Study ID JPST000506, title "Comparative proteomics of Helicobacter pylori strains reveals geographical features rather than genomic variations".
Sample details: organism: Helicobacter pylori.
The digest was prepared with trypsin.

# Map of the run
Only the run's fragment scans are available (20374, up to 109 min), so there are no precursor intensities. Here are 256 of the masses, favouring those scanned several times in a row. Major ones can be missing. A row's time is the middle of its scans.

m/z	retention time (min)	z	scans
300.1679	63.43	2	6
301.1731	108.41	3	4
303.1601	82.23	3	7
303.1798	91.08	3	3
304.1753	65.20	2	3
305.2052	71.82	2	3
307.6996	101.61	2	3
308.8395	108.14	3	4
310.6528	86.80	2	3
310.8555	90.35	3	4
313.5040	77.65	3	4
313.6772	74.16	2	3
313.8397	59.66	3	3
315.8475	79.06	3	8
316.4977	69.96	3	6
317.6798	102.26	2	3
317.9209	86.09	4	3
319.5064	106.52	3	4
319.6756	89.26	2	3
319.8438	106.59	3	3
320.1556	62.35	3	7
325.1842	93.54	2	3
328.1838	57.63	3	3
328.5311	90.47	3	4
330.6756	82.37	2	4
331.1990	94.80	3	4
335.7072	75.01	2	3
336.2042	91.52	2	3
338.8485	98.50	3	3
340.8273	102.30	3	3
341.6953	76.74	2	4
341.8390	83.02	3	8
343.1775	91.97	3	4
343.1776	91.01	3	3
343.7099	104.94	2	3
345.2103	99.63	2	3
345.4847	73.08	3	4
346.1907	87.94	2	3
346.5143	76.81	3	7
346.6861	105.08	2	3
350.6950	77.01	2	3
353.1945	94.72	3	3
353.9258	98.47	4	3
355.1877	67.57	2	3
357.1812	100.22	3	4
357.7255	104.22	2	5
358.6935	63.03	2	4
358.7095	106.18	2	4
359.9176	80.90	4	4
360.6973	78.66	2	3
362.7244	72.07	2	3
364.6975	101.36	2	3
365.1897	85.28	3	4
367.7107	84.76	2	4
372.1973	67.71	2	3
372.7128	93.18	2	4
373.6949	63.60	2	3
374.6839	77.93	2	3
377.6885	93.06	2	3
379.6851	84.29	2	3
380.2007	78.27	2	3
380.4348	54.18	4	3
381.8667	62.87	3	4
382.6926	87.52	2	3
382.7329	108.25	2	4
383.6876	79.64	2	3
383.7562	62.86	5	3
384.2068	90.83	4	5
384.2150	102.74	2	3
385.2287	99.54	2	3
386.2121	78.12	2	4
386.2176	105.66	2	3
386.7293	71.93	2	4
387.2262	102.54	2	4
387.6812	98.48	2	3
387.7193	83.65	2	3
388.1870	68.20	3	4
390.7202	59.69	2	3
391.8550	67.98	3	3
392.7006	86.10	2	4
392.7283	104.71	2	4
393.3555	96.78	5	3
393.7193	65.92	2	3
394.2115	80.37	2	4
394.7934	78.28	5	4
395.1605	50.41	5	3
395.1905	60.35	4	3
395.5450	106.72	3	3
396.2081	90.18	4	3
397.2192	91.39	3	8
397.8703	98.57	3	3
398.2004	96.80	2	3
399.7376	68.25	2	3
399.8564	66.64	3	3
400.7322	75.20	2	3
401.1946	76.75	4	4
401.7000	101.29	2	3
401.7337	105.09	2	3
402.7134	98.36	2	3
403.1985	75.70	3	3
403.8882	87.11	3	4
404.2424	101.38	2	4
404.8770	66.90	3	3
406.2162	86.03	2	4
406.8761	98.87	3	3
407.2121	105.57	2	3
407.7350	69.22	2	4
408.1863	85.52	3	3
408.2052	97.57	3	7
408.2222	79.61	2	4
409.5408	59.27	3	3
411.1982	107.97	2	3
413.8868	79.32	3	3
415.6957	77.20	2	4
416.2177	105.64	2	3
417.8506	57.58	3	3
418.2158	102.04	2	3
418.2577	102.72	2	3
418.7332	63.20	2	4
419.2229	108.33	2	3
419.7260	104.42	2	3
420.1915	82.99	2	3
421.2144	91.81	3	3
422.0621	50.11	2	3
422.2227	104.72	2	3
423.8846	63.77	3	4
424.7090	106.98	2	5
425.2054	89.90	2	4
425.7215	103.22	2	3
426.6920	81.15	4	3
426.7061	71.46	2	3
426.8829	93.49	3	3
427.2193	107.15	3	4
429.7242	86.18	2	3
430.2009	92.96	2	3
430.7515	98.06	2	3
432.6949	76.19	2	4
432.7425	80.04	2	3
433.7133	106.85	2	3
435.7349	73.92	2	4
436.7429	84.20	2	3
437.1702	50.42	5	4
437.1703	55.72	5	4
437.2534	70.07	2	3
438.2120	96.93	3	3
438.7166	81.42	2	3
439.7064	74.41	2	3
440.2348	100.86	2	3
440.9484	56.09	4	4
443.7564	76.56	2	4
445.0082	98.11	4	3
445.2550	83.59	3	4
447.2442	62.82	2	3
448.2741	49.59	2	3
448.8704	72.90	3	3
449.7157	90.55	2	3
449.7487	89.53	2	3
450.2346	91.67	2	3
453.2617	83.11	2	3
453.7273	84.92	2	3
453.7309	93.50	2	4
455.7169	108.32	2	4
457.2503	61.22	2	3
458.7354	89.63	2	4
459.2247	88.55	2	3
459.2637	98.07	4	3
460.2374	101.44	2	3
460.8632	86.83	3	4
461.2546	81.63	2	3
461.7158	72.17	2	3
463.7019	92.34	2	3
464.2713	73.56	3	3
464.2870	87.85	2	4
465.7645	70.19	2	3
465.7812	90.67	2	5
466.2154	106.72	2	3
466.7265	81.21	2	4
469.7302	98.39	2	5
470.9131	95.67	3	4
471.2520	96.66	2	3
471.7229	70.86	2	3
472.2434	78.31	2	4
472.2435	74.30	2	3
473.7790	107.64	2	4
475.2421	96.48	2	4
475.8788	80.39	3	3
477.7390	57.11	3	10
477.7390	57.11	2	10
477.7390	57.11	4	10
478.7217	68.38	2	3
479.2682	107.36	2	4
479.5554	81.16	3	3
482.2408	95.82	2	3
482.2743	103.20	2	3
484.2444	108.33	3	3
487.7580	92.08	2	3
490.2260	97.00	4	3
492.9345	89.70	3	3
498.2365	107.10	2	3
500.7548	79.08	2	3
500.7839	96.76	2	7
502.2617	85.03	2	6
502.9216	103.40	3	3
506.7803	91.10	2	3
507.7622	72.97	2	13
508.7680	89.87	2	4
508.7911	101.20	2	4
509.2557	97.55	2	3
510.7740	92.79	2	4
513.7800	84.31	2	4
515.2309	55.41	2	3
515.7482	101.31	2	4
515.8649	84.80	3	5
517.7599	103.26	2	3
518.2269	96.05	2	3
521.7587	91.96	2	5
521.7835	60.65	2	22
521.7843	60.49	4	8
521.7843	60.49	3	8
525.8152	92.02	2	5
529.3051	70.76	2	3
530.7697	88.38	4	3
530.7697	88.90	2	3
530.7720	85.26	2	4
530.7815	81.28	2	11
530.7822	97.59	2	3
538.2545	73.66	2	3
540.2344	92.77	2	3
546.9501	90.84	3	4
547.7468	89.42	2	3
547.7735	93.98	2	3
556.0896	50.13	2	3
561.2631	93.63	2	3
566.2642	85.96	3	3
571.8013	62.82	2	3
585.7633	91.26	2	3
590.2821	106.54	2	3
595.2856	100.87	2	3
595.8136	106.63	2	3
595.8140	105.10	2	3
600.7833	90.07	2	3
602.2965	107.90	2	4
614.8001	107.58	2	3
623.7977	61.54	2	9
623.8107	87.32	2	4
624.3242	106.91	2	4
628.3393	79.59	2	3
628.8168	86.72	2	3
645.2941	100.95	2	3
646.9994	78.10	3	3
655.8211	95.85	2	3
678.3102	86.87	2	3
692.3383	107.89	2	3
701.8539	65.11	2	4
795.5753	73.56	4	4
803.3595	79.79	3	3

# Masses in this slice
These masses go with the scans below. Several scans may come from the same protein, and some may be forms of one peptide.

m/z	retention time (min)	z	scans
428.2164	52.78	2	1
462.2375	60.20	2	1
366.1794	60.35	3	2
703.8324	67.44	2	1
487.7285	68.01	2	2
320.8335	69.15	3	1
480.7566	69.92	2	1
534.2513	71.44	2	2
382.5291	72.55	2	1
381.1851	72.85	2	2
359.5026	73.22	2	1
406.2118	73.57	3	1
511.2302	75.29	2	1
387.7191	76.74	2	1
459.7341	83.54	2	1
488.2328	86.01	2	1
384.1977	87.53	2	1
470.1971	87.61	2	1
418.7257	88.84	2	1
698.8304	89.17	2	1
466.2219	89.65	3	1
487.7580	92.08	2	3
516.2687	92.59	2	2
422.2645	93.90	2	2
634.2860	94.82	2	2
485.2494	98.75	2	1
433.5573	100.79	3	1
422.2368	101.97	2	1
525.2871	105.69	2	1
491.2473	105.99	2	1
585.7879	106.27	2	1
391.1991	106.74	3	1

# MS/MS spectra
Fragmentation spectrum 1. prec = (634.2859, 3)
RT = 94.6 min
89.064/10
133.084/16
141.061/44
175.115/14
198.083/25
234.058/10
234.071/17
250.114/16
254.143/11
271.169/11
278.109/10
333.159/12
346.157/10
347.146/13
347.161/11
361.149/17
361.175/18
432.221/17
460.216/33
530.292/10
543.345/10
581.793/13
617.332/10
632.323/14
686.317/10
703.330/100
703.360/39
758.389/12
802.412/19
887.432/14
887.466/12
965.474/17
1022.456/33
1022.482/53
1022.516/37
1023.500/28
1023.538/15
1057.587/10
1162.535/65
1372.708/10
Plausible peptides: unknown

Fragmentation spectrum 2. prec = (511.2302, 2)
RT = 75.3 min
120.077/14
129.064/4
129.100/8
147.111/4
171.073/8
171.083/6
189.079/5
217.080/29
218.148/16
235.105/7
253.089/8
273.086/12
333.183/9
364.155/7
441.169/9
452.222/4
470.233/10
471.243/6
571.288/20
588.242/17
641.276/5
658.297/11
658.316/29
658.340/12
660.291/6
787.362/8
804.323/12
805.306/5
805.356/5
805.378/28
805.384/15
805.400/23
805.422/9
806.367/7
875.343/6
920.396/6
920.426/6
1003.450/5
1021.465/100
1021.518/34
Plausible peptides:
  TDFSTHDAK: 99%
Labelled peaks: [(129.100, "y1-H2O+"), (147.111, "y1+"), (217.080, "b2+"), (218.148, "y2+"), (333.183, "y3+"), (364.155, "b3+"), (441.169, "internal STHD"), (452.222, "y4-H2O+"), (470.233, "y4+"), (571.288, "y5+"), (658.316, "y6+"), (787.362, "y7-H2O+"), (804.323, "b7+"), (805.384, "y7+"), (875.343, "b8+"), (920.396, "y8+")]

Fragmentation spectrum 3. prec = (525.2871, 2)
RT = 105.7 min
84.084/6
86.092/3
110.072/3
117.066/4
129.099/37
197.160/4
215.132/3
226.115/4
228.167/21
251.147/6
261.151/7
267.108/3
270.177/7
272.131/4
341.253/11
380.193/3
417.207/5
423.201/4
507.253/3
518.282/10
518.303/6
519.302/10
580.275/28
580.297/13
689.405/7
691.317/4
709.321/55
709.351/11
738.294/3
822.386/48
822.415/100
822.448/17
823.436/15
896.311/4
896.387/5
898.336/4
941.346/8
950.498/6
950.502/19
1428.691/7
Plausible peptides:
  VKIEYQNR: 99%
Labelled peaks: [(228.167, "b2+"), (272.131, "y2-NH3+"), (341.253, "b3+"), (580.275, "y4+"), (691.317, "y5-H2O+"), (709.321, "y5+"), (822.415, "y6+"), (950.502, "y7+")]

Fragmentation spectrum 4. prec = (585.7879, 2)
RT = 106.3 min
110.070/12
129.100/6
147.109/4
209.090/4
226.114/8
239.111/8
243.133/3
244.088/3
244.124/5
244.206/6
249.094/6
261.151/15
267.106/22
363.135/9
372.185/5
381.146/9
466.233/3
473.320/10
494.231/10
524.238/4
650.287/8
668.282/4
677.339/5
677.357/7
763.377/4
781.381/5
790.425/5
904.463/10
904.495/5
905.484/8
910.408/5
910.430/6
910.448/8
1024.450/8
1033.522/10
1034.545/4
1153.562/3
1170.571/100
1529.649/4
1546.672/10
Plausible peptides:
  HENISSLENK: 99%
Labelled peaks: [(110.070, "imm(H)"), (129.100, "y1-H2O+"), (147.109, "y1+"), (239.111, "a2+"), (243.133, "internal LE"), (244.088, "internal EN"), (244.124, "y2-NH3+"), (249.094, "b2-H2O+"), (261.151, "y2+"), (267.106, "b2+"), (363.135, "b3-H2O+"), (372.185, "y3-H2O+"), (381.146, "b3+"), (466.233, "a4+"), (494.231, "b4+"), (650.287, "b6-H2O+"), (668.282, "b6+"), (677.339, "y6+"), (763.377, "b7-H2O+"), (781.381, "b7+"), (790.425, "y7+"), (904.463, "y8+"), (910.430, "b8+"), (1024.450, "b9+"), (1033.522, "y9+")]

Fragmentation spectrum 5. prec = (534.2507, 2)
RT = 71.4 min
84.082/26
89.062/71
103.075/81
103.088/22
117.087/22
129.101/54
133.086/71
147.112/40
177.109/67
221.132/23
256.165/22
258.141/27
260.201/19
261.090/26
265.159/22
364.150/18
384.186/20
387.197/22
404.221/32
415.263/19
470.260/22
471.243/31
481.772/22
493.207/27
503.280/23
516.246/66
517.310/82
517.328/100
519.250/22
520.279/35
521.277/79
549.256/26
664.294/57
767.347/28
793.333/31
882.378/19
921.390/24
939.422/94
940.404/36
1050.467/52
Plausible peptides:
  KGDTFDEQK: 99%
Labelled peaks: [(129.101, "y1-H2O+"), (147.112, "y1+"), (258.141, "y2-NH3+"), (364.150, "internal DTF"), (384.186, "y6++"), (404.221, "y3+"), (519.250, "y4+"), (549.256, "b5+"), (664.294, "b6+"), (767.347, "y6+"), (793.333, "b7+"), (882.378, "y7+"), (921.390, "b8+"), (939.422, "y8+")]

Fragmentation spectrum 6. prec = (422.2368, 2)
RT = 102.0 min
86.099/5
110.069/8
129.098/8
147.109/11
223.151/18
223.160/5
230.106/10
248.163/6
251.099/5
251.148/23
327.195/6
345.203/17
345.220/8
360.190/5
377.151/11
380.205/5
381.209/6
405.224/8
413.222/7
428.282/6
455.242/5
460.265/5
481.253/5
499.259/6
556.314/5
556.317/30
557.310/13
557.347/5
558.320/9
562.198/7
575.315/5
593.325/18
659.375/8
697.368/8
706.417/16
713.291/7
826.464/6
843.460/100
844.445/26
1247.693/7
Plausible peptides:
  HLFTPTK: 98%
Labelled peaks: [(86.099, "imm(L/I)"), (110.069, "imm(H)"), (223.160, "a2+"), (248.163, "y2+"), (251.148, "b2+"), (345.203, "y6-NH3++"), (345.220, "y3+"), (380.205, "b3-H2O+"), (481.253, "b4-H2O+"), (499.259, "b4+"), (575.315, "y5-H2O+"), (593.325, "y5+"), (697.368, "b6+"), (706.417, "y6+")]

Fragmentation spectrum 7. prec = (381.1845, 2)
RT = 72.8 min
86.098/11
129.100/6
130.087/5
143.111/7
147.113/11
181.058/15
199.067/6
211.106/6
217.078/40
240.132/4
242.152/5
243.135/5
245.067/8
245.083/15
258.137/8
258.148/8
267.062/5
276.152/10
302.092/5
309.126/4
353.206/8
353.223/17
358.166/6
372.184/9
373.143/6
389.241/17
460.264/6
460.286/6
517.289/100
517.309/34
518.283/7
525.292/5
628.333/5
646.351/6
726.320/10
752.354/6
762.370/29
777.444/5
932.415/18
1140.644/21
Plausible peptides:
  DEGALEK: 99%
Labelled peaks: [(86.098, "imm(L/I)"), (130.087, "y1-NH3+"), (147.113, "y1+"), (217.078, "a2+"), (242.152, "internal GAL"), (243.135, "internal LE"), (258.148, "y2-H2O+"), (276.152, "y2+"), (302.092, "b3+"), (372.184, "prec-H2O++"), (389.241, "y3+"), (460.286, "y4+"), (517.289, "y5+"), (628.333, "y6-H2O+"), (646.351, "y6+")]

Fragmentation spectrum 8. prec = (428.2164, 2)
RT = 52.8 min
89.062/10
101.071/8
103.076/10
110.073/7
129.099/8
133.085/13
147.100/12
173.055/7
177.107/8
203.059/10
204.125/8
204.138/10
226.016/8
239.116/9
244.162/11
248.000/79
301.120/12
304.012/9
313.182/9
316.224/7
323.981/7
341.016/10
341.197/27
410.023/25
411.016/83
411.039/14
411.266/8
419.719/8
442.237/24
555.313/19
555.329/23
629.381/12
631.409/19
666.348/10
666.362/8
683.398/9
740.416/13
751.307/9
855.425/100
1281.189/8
Plausible peptides:
  DGQITHGK: 99%
Labelled peaks: [(101.071, "imm(Q)"), (110.073, "imm(H)"), (173.055, "b2+"), (204.138, "y2+"), (301.120, "b3+"), (341.197, "y3+"), (442.237, "y4+"), (555.329, "y5+"), (666.362, "y6-NH3+"), (683.398, "y6+"), (740.416, "y7+")]

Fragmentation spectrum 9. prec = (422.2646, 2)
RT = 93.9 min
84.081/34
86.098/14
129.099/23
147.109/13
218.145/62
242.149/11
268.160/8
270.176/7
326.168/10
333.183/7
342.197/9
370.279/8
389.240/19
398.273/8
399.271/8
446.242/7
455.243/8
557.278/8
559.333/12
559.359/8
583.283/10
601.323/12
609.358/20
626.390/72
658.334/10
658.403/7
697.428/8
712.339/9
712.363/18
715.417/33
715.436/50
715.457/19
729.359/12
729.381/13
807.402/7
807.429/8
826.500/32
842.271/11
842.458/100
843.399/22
Plausible peptides:
  KGVILDAK: 99%
Labelled peaks: [(84.081, "imm(K-NH3)"), (86.098, "imm(L/I)"), (333.183, "y3+"), (370.279, "a4+"), (398.273, "b4+"), (609.358, "b6-NH3+"), (626.390, "b6+"), (658.403, "y6+"), (697.428, "b7+"), (715.436, "y7+")]

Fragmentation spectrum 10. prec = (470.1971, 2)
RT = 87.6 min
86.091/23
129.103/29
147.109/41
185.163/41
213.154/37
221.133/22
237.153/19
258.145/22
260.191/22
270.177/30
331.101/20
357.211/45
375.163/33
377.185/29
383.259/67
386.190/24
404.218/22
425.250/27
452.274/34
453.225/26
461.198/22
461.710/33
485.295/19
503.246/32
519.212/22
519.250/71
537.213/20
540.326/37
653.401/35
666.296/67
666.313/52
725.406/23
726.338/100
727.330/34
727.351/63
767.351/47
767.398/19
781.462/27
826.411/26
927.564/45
Compared with scan 5, the neutral mass is about 128.11 Da lighter. The peaks in common include scan 5's y3+, y4+ and y6+.
Plausible peptides:
  GDTFDEQK: 90%
Labelled peaks: [(129.103, "y1-H2O+"), (258.145, "y2-NH3+"), (404.218, "y3+"), (461.198, "prec-H2O++"), (519.250, "y4+"), (666.313, "y5+"), (767.351, "y6+")]

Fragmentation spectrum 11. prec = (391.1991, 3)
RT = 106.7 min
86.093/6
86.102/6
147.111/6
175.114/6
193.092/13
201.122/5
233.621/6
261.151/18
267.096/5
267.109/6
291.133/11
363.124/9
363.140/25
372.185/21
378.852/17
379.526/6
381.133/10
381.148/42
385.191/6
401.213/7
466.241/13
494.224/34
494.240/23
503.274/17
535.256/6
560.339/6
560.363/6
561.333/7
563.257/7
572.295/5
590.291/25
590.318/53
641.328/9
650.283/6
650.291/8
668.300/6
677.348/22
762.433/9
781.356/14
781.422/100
Plausible peptides:
  HENISSLENK via the M+1 peak: 90%
Labelled peaks: [(86.093, "imm(L/I)"), (147.111, "y1+"), (201.122, "internal IS"), (261.151, "y2+"), (267.109, "b2+"), (291.133, "b5++"), (363.140, "b3-H2O+"), (372.185, "y3-H2O+"), (381.148, "b3+"), (385.191, "prec-NH3+++"), (466.241, "a4+"), (494.240, "b4+"), (503.274, "y4+"), (563.257, "b5-H2O+"), (572.295, "y5-H2O+"), (590.318, "y5+"), (650.291, "b6-H2O+"), (668.300, "b6+"), (677.348, "y6+")]

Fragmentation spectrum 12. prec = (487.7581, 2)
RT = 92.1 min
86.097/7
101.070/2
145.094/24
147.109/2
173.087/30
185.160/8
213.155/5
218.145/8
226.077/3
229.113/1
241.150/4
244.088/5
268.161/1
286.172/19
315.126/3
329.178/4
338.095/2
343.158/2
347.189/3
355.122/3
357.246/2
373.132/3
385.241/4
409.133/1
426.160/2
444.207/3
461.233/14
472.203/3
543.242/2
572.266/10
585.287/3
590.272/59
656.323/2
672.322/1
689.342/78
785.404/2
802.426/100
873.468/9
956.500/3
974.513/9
Plausible peptides:
  TALVENEAK: 99%
Labelled peaks: [(86.097, "imm(L/I)"), (145.094, "a2+"), (147.109, "y1+"), (173.087, "b2+"), (218.145, "y2+"), (268.161, "b3-H2O+"), (286.172, "b3+"), (315.126, "internal NEA"), (329.178, "y3-H2O+"), (343.158, "internal VEN"), (347.189, "y3+"), (355.122, "internal ENE-H2O"), (357.246, "a4+"), (373.132, "internal ENE"), (385.241, "b4+"), (444.207, "y4-NH3+"), (461.233, "y4+"), (472.203, "internal VENE"), (572.266, "y5-H2O+"), (590.272, "y5+"), (672.322, "y6-NH3+"), (689.342, "y6+"), (785.404, "y7-NH3+"), (802.426, "y7+"), (873.468, "y8+"), (974.513, "prec+")]

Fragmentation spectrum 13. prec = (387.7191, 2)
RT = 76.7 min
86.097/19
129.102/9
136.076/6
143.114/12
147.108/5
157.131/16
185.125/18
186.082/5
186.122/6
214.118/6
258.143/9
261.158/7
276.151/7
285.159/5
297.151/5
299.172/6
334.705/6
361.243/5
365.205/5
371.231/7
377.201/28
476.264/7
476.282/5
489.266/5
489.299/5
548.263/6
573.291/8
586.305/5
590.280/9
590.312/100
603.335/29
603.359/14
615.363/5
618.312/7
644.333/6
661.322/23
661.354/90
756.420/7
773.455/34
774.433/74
Plausible peptides:
  LANVTEK: 99%
Labelled peaks: [(86.097, "imm(L/I)"), (129.102, "y1-H2O+"), (157.131, "a2+"), (185.125, "b2+"), (186.122, "internal NV-CO"), (214.118, "internal NV"), (258.143, "y2-H2O+"), (276.151, "y2+"), (299.172, "b3+"), (377.201, "y3+"), (476.264, "y4+"), (573.291, "y5-NH3+"), (590.312, "y5+"), (644.333, "y6-NH3+"), (661.354, "y6+"), (774.433, "prec+")]

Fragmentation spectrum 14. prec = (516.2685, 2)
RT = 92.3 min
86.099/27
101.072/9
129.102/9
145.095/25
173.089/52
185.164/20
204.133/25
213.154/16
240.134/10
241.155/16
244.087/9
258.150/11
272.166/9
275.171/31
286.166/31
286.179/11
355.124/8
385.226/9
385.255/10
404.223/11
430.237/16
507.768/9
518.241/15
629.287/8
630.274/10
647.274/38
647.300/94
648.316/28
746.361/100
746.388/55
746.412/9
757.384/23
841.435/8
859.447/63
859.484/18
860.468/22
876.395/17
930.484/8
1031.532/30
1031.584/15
Plausible peptides: no confident match

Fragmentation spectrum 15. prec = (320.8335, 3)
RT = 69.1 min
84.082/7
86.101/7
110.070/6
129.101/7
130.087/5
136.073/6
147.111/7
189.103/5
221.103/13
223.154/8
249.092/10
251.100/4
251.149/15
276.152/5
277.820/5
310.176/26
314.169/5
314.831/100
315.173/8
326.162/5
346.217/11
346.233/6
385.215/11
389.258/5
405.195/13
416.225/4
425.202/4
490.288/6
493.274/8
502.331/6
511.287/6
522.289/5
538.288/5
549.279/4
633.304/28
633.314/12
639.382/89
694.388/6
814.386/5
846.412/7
Plausible peptides:
  EHRIDYK: 99%
Labelled peaks: [(84.082, "imm(K-NH3)"), (110.070, "imm(H)"), (129.101, "y1-H2O+"), (130.087, "y1-NH3+"), (136.073, "imm(Y)"), (147.111, "y1+"), (277.820, "y6+++"), (310.176, "y2+"), (314.831, "prec-H2O+++"), (326.162, "b5++"), (385.215, "internal RID"), (405.195, "b3-H2O+"), (416.225, "y6++"), (425.202, "y3+"), (538.288, "y4+"), (633.314, "b5-H2O+"), (694.388, "y5+"), (814.386, "b6+")]

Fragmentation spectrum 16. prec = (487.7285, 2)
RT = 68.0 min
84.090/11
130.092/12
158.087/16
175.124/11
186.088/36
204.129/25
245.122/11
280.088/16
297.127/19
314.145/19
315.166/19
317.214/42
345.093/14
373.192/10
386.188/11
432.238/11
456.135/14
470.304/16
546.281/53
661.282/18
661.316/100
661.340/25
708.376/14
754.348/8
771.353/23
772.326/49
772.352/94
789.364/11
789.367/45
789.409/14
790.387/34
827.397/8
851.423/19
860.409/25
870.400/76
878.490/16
Plausible peptides:
  NAQN[Deamidated]GGDLGK: 99%
Labelled peaks: [(186.088, "b2+"), (204.129, "y2+"), (314.145, "b3+"), (317.214, "y3+"), (386.188, "y8-H2O++"), (432.238, "y4+"), (546.281, "y6+"), (661.316, "y7+"), (771.353, "y8-H2O+"), (772.352, "y8-NH3+"), (789.367, "y8+"), (860.409, "y9+")]

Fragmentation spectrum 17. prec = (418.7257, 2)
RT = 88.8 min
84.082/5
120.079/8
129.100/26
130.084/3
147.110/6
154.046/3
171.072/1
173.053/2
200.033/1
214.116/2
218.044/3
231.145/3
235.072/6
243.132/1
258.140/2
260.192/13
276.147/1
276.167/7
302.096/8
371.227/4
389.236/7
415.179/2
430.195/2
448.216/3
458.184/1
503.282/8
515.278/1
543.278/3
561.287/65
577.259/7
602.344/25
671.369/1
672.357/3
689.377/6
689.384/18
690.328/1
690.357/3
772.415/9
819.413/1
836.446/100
Plausible peptides:
  FKGDELK: 99%
Labelled peaks: [(84.082, "imm(K-NH3)"), (120.079, "imm(F)"), (129.100, "y1-H2O+"), (130.084, "y1-NH3+"), (147.110, "y1+"), (173.053, "internal GD"), (243.132, "internal EL"), (260.192, "y2+"), (276.167, "b2+"), (302.096, "internal GDE"), (371.227, "y3-H2O+"), (389.236, "y3+"), (415.179, "internal GDEL"), (448.216, "b4+"), (543.278, "y5-H2O+"), (561.287, "y5+"), (577.259, "b5+"), (671.369, "y6-H2O+"), (672.357, "y6-NH3+"), (689.384, "y6+"), (690.357, "b6+"), (836.446, "prec+")]

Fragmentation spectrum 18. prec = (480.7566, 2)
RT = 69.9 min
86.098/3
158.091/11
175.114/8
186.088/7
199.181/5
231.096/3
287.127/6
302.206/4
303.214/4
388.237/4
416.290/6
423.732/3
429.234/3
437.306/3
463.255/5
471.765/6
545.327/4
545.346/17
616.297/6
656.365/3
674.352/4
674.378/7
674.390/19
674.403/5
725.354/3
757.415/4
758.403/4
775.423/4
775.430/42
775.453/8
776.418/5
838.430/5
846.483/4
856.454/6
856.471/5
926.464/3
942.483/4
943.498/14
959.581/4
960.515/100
Plausible peptides:
  NATEEIKR: 99%
Labelled peaks: [(86.098, "imm(L/I)"), (158.091, "a2+"), (186.088, "b2+"), (303.214, "y2+"), (416.290, "y3+"), (423.732, "y7++"), (545.346, "y4+"), (656.365, "y5-H2O+"), (674.378, "y5+"), (757.415, "y6-H2O+"), (758.403, "y6-NH3+"), (775.430, "y6+"), (846.483, "y7+"), (960.515, "prec+")]

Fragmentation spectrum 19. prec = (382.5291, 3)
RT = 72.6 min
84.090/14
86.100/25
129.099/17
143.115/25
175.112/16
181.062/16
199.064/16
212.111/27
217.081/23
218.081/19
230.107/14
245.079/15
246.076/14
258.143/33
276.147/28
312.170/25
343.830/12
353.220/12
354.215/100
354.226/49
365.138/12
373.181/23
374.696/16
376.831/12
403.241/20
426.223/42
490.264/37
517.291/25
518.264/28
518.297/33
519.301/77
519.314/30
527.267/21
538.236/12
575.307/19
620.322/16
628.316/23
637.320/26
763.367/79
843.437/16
Plausible peptides:
  RFVDTTNHR: 60%
Labelled peaks: [(403.241, "b3+"), (426.223, "y3+"), (518.264, "b4+"), (527.267, "y4+"), (628.316, "y5+")]

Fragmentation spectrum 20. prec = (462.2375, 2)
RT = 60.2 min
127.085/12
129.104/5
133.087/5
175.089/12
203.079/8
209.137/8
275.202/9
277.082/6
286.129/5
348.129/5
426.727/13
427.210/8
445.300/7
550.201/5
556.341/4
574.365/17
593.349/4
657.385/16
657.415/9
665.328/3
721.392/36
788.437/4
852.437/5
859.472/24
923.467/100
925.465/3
Plausible peptides:
  AMM[Oxidation]EAVKK: 98%
Labelled peaks: [(129.104, "y1-H2O+"), (175.089, "a2+"), (426.727, "y7++"), (550.201, "b5+"), (556.341, "y5-H2O+"), (574.365, "y5+"), (721.392, "y6+"), (788.437, "y7-CH4SO+"), (852.437, "y7+")]

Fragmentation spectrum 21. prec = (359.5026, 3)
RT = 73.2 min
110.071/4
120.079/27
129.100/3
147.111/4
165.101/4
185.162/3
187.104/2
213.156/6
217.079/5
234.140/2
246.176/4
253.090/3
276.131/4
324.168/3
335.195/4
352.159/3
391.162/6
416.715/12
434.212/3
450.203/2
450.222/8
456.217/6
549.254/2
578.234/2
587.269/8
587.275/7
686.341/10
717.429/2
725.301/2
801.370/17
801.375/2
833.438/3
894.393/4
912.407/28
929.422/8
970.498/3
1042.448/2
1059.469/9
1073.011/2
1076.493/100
Plausible peptides:
  FQDVHDTSK: 99%
Labelled peaks: [(110.071, "imm(H)"), (120.079, "imm(F)"), (129.100, "y1-H2O+"), (147.111, "y1+"), (234.140, "y2+"), (276.131, "b2+"), (335.195, "y3+"), (352.159, "internal DVH"), (391.162, "b3+"), (450.222, "y4+"), (456.217, "y8-H2O++"), (587.275, "y5+"), (686.341, "y6+"), (725.301, "b6-NH3+"), (801.375, "y7+"), (912.407, "y8-NH3+"), (929.422, "y8+"), (1076.493, "prec+")]

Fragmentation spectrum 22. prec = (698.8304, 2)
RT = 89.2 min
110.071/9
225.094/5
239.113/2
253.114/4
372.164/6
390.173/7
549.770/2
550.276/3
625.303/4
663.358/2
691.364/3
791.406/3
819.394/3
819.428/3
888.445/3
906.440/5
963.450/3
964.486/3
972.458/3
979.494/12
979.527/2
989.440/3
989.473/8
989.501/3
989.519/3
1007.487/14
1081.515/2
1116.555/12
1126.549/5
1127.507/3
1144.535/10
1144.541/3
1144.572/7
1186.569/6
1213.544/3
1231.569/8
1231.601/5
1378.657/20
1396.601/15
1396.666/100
Plausible peptides:
  KRENYQSTHSF: 99%
Labelled peaks: [(110.071, "imm(H)"), (253.114, "y2+"), (372.164, "y3-H2O+"), (390.173, "y3+"), (691.364, "b5+"), (791.406, "a6+"), (819.394, "b6+"), (888.445, "b7-H2O+"), (906.440, "b7+"), (979.494, "a8+"), (989.473, "b8-H2O+"), (1007.487, "b8+"), (1126.549, "b9-H2O+"), (1127.507, "b9-NH3+"), (1144.541, "b9+"), (1213.544, "b10-H2O+"), (1231.569, "b10+")]

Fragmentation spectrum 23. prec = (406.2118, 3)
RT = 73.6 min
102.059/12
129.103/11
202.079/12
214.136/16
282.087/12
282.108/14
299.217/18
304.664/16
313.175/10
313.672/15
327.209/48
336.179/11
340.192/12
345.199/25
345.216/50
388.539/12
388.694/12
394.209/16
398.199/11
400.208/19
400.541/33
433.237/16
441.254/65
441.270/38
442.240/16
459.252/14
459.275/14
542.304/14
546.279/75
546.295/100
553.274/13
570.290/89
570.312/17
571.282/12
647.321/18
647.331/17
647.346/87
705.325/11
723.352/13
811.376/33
Plausible peptides:
  RGLNETSNPTK: 99%
Labelled peaks: [(129.103, "y1-H2O+"), (202.079, "internal SN"), (299.217, "a3+"), (327.209, "b3+"), (336.179, "b6++"), (345.216, "y3+"), (388.694, "y7++"), (400.208, "prec-H2O+++"), (400.541, "prec-NH3+++"), (441.254, "b4+"), (459.252, "y4+"), (542.304, "a5+"), (546.295, "y5+"), (553.274, "b5-NH3+"), (570.290, "b5+"), (647.331, "y6+")]

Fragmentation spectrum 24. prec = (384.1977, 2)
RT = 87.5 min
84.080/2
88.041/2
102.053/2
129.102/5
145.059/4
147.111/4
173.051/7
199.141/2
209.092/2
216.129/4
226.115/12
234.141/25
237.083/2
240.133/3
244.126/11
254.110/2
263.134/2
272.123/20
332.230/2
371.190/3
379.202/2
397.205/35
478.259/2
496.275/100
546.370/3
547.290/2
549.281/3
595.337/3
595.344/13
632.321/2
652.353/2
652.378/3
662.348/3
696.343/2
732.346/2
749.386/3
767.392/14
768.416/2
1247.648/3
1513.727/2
Plausible peptides:
  DGVVYSK: 99%
Labelled peaks: [(84.080, "imm(K-NH3)"), (88.041, "a1+"), (129.102, "y1-H2O+"), (145.059, "a2+"), (147.111, "y1+"), (199.141, "internal VV"), (216.129, "y2-H2O+"), (234.141, "y2+"), (240.133, "y4-NH3++"), (244.126, "a3+"), (254.110, "b3-H2O+"), (272.123, "b3+"), (371.190, "b4+"), (379.202, "y3-H2O+"), (397.205, "y3+"), (478.259, "y4-H2O+"), (496.275, "y4+"), (595.344, "y5+"), (652.378, "y6+"), (767.392, "prec+")]

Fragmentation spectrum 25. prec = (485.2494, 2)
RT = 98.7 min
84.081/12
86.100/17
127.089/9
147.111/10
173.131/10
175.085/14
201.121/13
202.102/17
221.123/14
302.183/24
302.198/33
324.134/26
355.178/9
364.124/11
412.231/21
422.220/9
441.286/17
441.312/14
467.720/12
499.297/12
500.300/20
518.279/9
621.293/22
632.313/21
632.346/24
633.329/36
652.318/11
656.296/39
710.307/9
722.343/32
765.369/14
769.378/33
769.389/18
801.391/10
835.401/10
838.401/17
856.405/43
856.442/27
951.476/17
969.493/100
Plausible peptides:
  LSLEDHQK: 98%
Labelled peaks: [(84.081, "imm(K-NH3)"), (147.111, "y1+"), (173.131, "a2+"), (201.121, "b2+"), (412.231, "y3+"), (656.296, "y5+"), (769.389, "y6+"), (838.401, "y7-H2O+"), (856.405, "y7+"), (969.493, "prec+")]

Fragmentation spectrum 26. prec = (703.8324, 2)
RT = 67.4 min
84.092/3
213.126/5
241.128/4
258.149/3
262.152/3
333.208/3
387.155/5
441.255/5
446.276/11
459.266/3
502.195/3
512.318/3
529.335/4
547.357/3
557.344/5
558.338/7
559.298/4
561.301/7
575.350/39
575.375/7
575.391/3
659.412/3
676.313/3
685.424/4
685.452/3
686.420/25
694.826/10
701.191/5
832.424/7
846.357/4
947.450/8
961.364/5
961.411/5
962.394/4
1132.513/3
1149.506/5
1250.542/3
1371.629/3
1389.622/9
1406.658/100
Plausible peptides:
  KESDDRDDAISR: 90%
Labelled peaks: [(258.149, "b2+"), (262.152, "y2+"), (446.276, "y4+"), (561.301, "y5+"), (676.313, "y6+"), (694.826, "prec-H2O++"), (832.424, "y7+"), (846.357, "b7+"), (947.450, "y8+"), (1149.506, "y10+")]

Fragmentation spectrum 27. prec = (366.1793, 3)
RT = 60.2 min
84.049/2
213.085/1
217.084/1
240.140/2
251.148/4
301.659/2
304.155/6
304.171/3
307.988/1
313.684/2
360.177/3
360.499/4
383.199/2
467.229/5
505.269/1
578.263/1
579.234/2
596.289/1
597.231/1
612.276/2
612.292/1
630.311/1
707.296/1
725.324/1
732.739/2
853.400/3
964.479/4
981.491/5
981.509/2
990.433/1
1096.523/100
Plausible peptides:
  DKKEEYER: 99%
Labelled peaks: [(304.155, "y2+"), (360.177, "prec-H2O+++"), (360.499, "prec-NH3+++"), (467.229, "y3+"), (578.263, "y4-H2O+"), (579.234, "y4-NH3+"), (612.292, "b5-H2O+"), (630.311, "b5+"), (707.296, "y5-H2O+"), (725.324, "y5+"), (853.400, "y6+"), (964.479, "y7-NH3+"), (981.509, "y7+")]

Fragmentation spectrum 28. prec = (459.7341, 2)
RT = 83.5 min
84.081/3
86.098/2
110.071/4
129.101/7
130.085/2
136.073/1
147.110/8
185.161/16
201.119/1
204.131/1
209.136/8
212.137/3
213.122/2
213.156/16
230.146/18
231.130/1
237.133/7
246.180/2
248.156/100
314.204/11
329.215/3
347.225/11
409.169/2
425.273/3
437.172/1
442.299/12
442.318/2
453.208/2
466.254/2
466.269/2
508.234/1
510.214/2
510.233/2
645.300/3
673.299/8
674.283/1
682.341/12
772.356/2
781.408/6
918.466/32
Plausible peptides:
  HVTDGYVK: 99%
Labelled peaks: [(84.081, "imm(K-NH3)"), (110.071, "imm(H)"), (129.101, "y1-H2O+"), (130.085, "y1-NH3+"), (136.073, "imm(Y)"), (209.136, "a2+"), (237.133, "b2+"), (246.180, "y2+"), (453.208, "b4+"), (466.269, "y4+"), (510.233, "b5+"), (645.300, "a6+"), (673.299, "b6+"), (682.341, "y6+"), (772.356, "b7+"), (781.408, "y7+"), (918.466, "prec+")]

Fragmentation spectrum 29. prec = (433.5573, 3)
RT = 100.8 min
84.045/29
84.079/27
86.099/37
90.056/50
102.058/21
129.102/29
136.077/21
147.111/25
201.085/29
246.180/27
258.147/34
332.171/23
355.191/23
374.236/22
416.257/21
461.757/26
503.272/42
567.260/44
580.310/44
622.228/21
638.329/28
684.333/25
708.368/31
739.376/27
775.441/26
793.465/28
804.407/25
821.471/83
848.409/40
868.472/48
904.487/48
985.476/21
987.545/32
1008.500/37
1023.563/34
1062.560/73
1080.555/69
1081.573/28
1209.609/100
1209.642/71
Plausible peptides:
  KGVSAHQITTGEA: 98%
Labelled peaks: [(84.045, "imm(E-H2O)"), (86.099, "imm(L/I)"), (90.056, "y1+"), (201.085, "y2-H2O+"), (355.191, "b4-NH3+"), (461.757, "b9++"), (503.272, "b10-H2O++"), (580.310, "b6+"), (708.368, "b7+"), (793.465, "a8+"), (821.471, "b8+"), (904.487, "b9-H2O+"), (1023.563, "b10+"), (1062.560, "b11-H2O+"), (1209.609, "b12+")]

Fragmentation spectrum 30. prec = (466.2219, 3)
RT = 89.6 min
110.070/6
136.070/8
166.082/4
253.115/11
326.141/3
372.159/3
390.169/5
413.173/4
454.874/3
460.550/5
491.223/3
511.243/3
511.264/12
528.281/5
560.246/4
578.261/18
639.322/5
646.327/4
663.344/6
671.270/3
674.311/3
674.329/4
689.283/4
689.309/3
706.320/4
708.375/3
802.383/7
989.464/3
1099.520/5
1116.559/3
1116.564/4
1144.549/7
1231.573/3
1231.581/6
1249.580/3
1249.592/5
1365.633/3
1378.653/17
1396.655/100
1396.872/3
Same neutral mass as scan 22, in a different charge state and at about the same time. Shared peaks include scan 22's b9+, b10+ and y2+.
Plausible peptides:
  KRENYQSTHSF: 99%
Labelled peaks: [(110.070, "imm(H)"), (253.115, "y2+"), (460.550, "prec-NH3+++"), (491.223, "y4+"), (511.264, "b4-NH3+"), (528.281, "b4+"), (560.246, "y5-H2O+"), (578.261, "y5+"), (674.329, "b5-NH3+"), (689.283, "y6-NH3+"), (706.320, "y6+"), (802.383, "b6-NH3+"), (989.464, "b8-H2O+"), (1116.559, "a9+"), (1144.549, "b9+"), (1231.581, "b10+"), (1396.655, "prec+")]

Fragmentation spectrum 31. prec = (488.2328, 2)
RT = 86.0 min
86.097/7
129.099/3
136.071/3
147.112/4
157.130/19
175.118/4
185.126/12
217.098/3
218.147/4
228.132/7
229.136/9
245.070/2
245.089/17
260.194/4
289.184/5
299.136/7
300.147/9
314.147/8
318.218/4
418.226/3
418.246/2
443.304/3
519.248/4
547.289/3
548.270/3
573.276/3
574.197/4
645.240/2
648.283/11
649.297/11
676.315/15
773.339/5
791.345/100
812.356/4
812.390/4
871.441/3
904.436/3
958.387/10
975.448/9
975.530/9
Plausible peptides:
  ALDEEEAAK: 99%
Labelled peaks: [(86.097, "imm(L/I)"), (147.112, "y1+"), (157.130, "a2+"), (185.126, "b2+"), (218.147, "y2+"), (289.184, "y3+"), (418.226, "y4+"), (676.315, "y6+"), (773.339, "y7-H2O+"), (791.345, "y7+"), (904.436, "y8+")]

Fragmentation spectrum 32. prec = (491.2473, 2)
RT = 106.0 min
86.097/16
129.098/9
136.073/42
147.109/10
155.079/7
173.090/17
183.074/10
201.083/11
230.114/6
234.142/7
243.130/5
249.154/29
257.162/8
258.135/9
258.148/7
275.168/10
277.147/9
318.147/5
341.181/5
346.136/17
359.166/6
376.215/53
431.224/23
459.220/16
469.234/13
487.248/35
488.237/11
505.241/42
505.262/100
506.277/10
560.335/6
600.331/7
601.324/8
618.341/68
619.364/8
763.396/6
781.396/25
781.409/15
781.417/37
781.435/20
Plausible peptides:
  EAYIETQK: 99%
Labelled peaks: [(86.097, "imm(L/I)"), (136.073, "imm(Y)"), (173.090, "a2+"), (183.074, "b2-H2O+"), (201.083, "b2+"), (243.130, "internal IE"), (258.148, "y2-NH3+"), (275.168, "y2+"), (346.136, "b3-H2O+"), (376.215, "y3+"), (459.220, "b4-H2O+"), (487.248, "y4-H2O+"), (488.237, "y4-NH3+"), (505.262, "y4+"), (600.331, "y5-H2O+"), (601.324, "y5-NH3+"), (618.341, "y5+"), (763.396, "y6-H2O+"), (781.409, "y6+")]

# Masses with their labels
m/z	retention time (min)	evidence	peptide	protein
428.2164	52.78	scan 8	DGQITHGK	Uncharacterized protein (A0A1A9HA58)
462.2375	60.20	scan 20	AMM[Oxidation]EAVKK	HP_0175 (or a close relative)
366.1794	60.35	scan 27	DKKEEYER	D-2-hydroxyacid dehydrogenase (A0AB74KMP9)
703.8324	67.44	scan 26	KESDDRDDAISR	atpC
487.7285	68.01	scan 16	NAQN[Deamidated]GGDLGK	HP_0175 (or a close relative)
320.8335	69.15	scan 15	EHRIDYK	thrS
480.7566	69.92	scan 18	NATEEIKR	DUF342 domain-containing protein (A0A7K1P1X4)
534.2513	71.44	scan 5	KGDTFDEQK	bamA
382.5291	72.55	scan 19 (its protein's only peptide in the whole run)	RFVDTTNHR (uncertain)	DUF4136 domain-containing protein (A0AB36KEE9), if the peptide is right (rests on one peptide)
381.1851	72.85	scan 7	DEGALEK	hypB
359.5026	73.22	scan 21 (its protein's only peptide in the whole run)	FQDVHDTSK	Laminin subunit alpha-2 (A0ABD7CF08) (rests on one peptide)
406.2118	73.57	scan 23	RGLNETSNPTK	site-specific DNA-methyltransferase (adenine-specific) (A0AB74KKR0)
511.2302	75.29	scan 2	TDFSTHDAK	bamA
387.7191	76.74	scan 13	LANVTEK	cagE
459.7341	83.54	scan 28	HVTDGYVK	a variant or close relative of DNA 3'-5' helicase (A0A1A9H9X7)
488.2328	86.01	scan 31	ALDEEEAAK	a variant or close relative of DNA 3'-5' helicase (A0A1A9H9X7)
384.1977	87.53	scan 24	DGVVYSK	a variant or close relative of cagE
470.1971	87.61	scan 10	GDTFDEQK	bamA
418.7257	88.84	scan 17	FKGDELK	thrS
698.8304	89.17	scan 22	KRENYQSTHSF	hypB
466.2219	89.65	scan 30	KRENYQSTHSF	hypB
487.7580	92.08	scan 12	TALVENEAK	HP_0175 (or a close relative)
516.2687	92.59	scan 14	unlabelled	-
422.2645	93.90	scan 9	KGVILDAK	D-2-hydroxyacid dehydrogenase (A0AB74KMP9)
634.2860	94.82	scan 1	unlabelled	-
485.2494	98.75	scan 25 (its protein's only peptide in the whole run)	LSLEDHQK	Flagellar protein (A0A2T6V8B6) (rests on one peptide)
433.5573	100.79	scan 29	KGVSAHQITTGEA	hypB
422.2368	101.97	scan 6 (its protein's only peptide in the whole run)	HLFTPTK	a variant or close relative of tgt (rests on one peptide)
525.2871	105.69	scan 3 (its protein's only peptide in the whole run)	VKIEYQNR	def (rests on one peptide)
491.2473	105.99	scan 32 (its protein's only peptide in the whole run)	EAYIETQK	Outer membrane protein HefD (A0A2A6XFN1) (rests on one peptide)
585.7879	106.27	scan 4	HENISSLENK	Uncharacterized protein (A0A1A9HA58)
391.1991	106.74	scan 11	HENISSLENK via the M+1 peak	Uncharacterized protein (A0A1A9HA58)

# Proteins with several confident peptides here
- Scans 2, 5 and 10: 3 peptides of Outer membrane protein assembly factor BamA (bamA, O25369). These scans cover residues 165-173 and 293-301 of its 916 residues.
- Scans 4, 8 and 11: 2 peptides of Uncharacterized protein (AA973_07015, A0A1A9HA58). These scans cover residues 78-85 and 167-176 of its 225 residues.
- Scans 7, 22, 29 and 30: 3 peptides of Hydrogenase/urease maturation factor HypB (hypB, Q9ZKU8). These scans cover residues 93-105, 122-128 and 232-242 of its 242 residues.
- Scans 9 and 27: 2 peptides of D-2-hydroxyacid dehydrogenase (EGM89_02125, A0AB74KMP9). These scans cover residues 6-13 and 183-190 of its 314 residues.
- Scans 12, 16 and 20: 3 peptides of Putative peptidyl-prolyl cis-trans isomerase HP_0175 (HP_0175, P56112). These scans cover residues 88-96, 108-115 and 204-213 of its 299 residues. Each could also come from a close relative.
- Scans 13 and 24: 2 peptides of Type IV secretion system protein CagE (cagE, Q48252) or of its close relatives.
- Scans 15 and 17: 2 peptides of Threonine--tRNA ligase (thrS, P56071). These scans cover residues 127-133 and 422-428 of its 612 residues.
- Scans 28 and 31: 2 peptides of DNA 3'-5' helicase (AA973_06545, A0A1A9H9X7) or of its close relatives.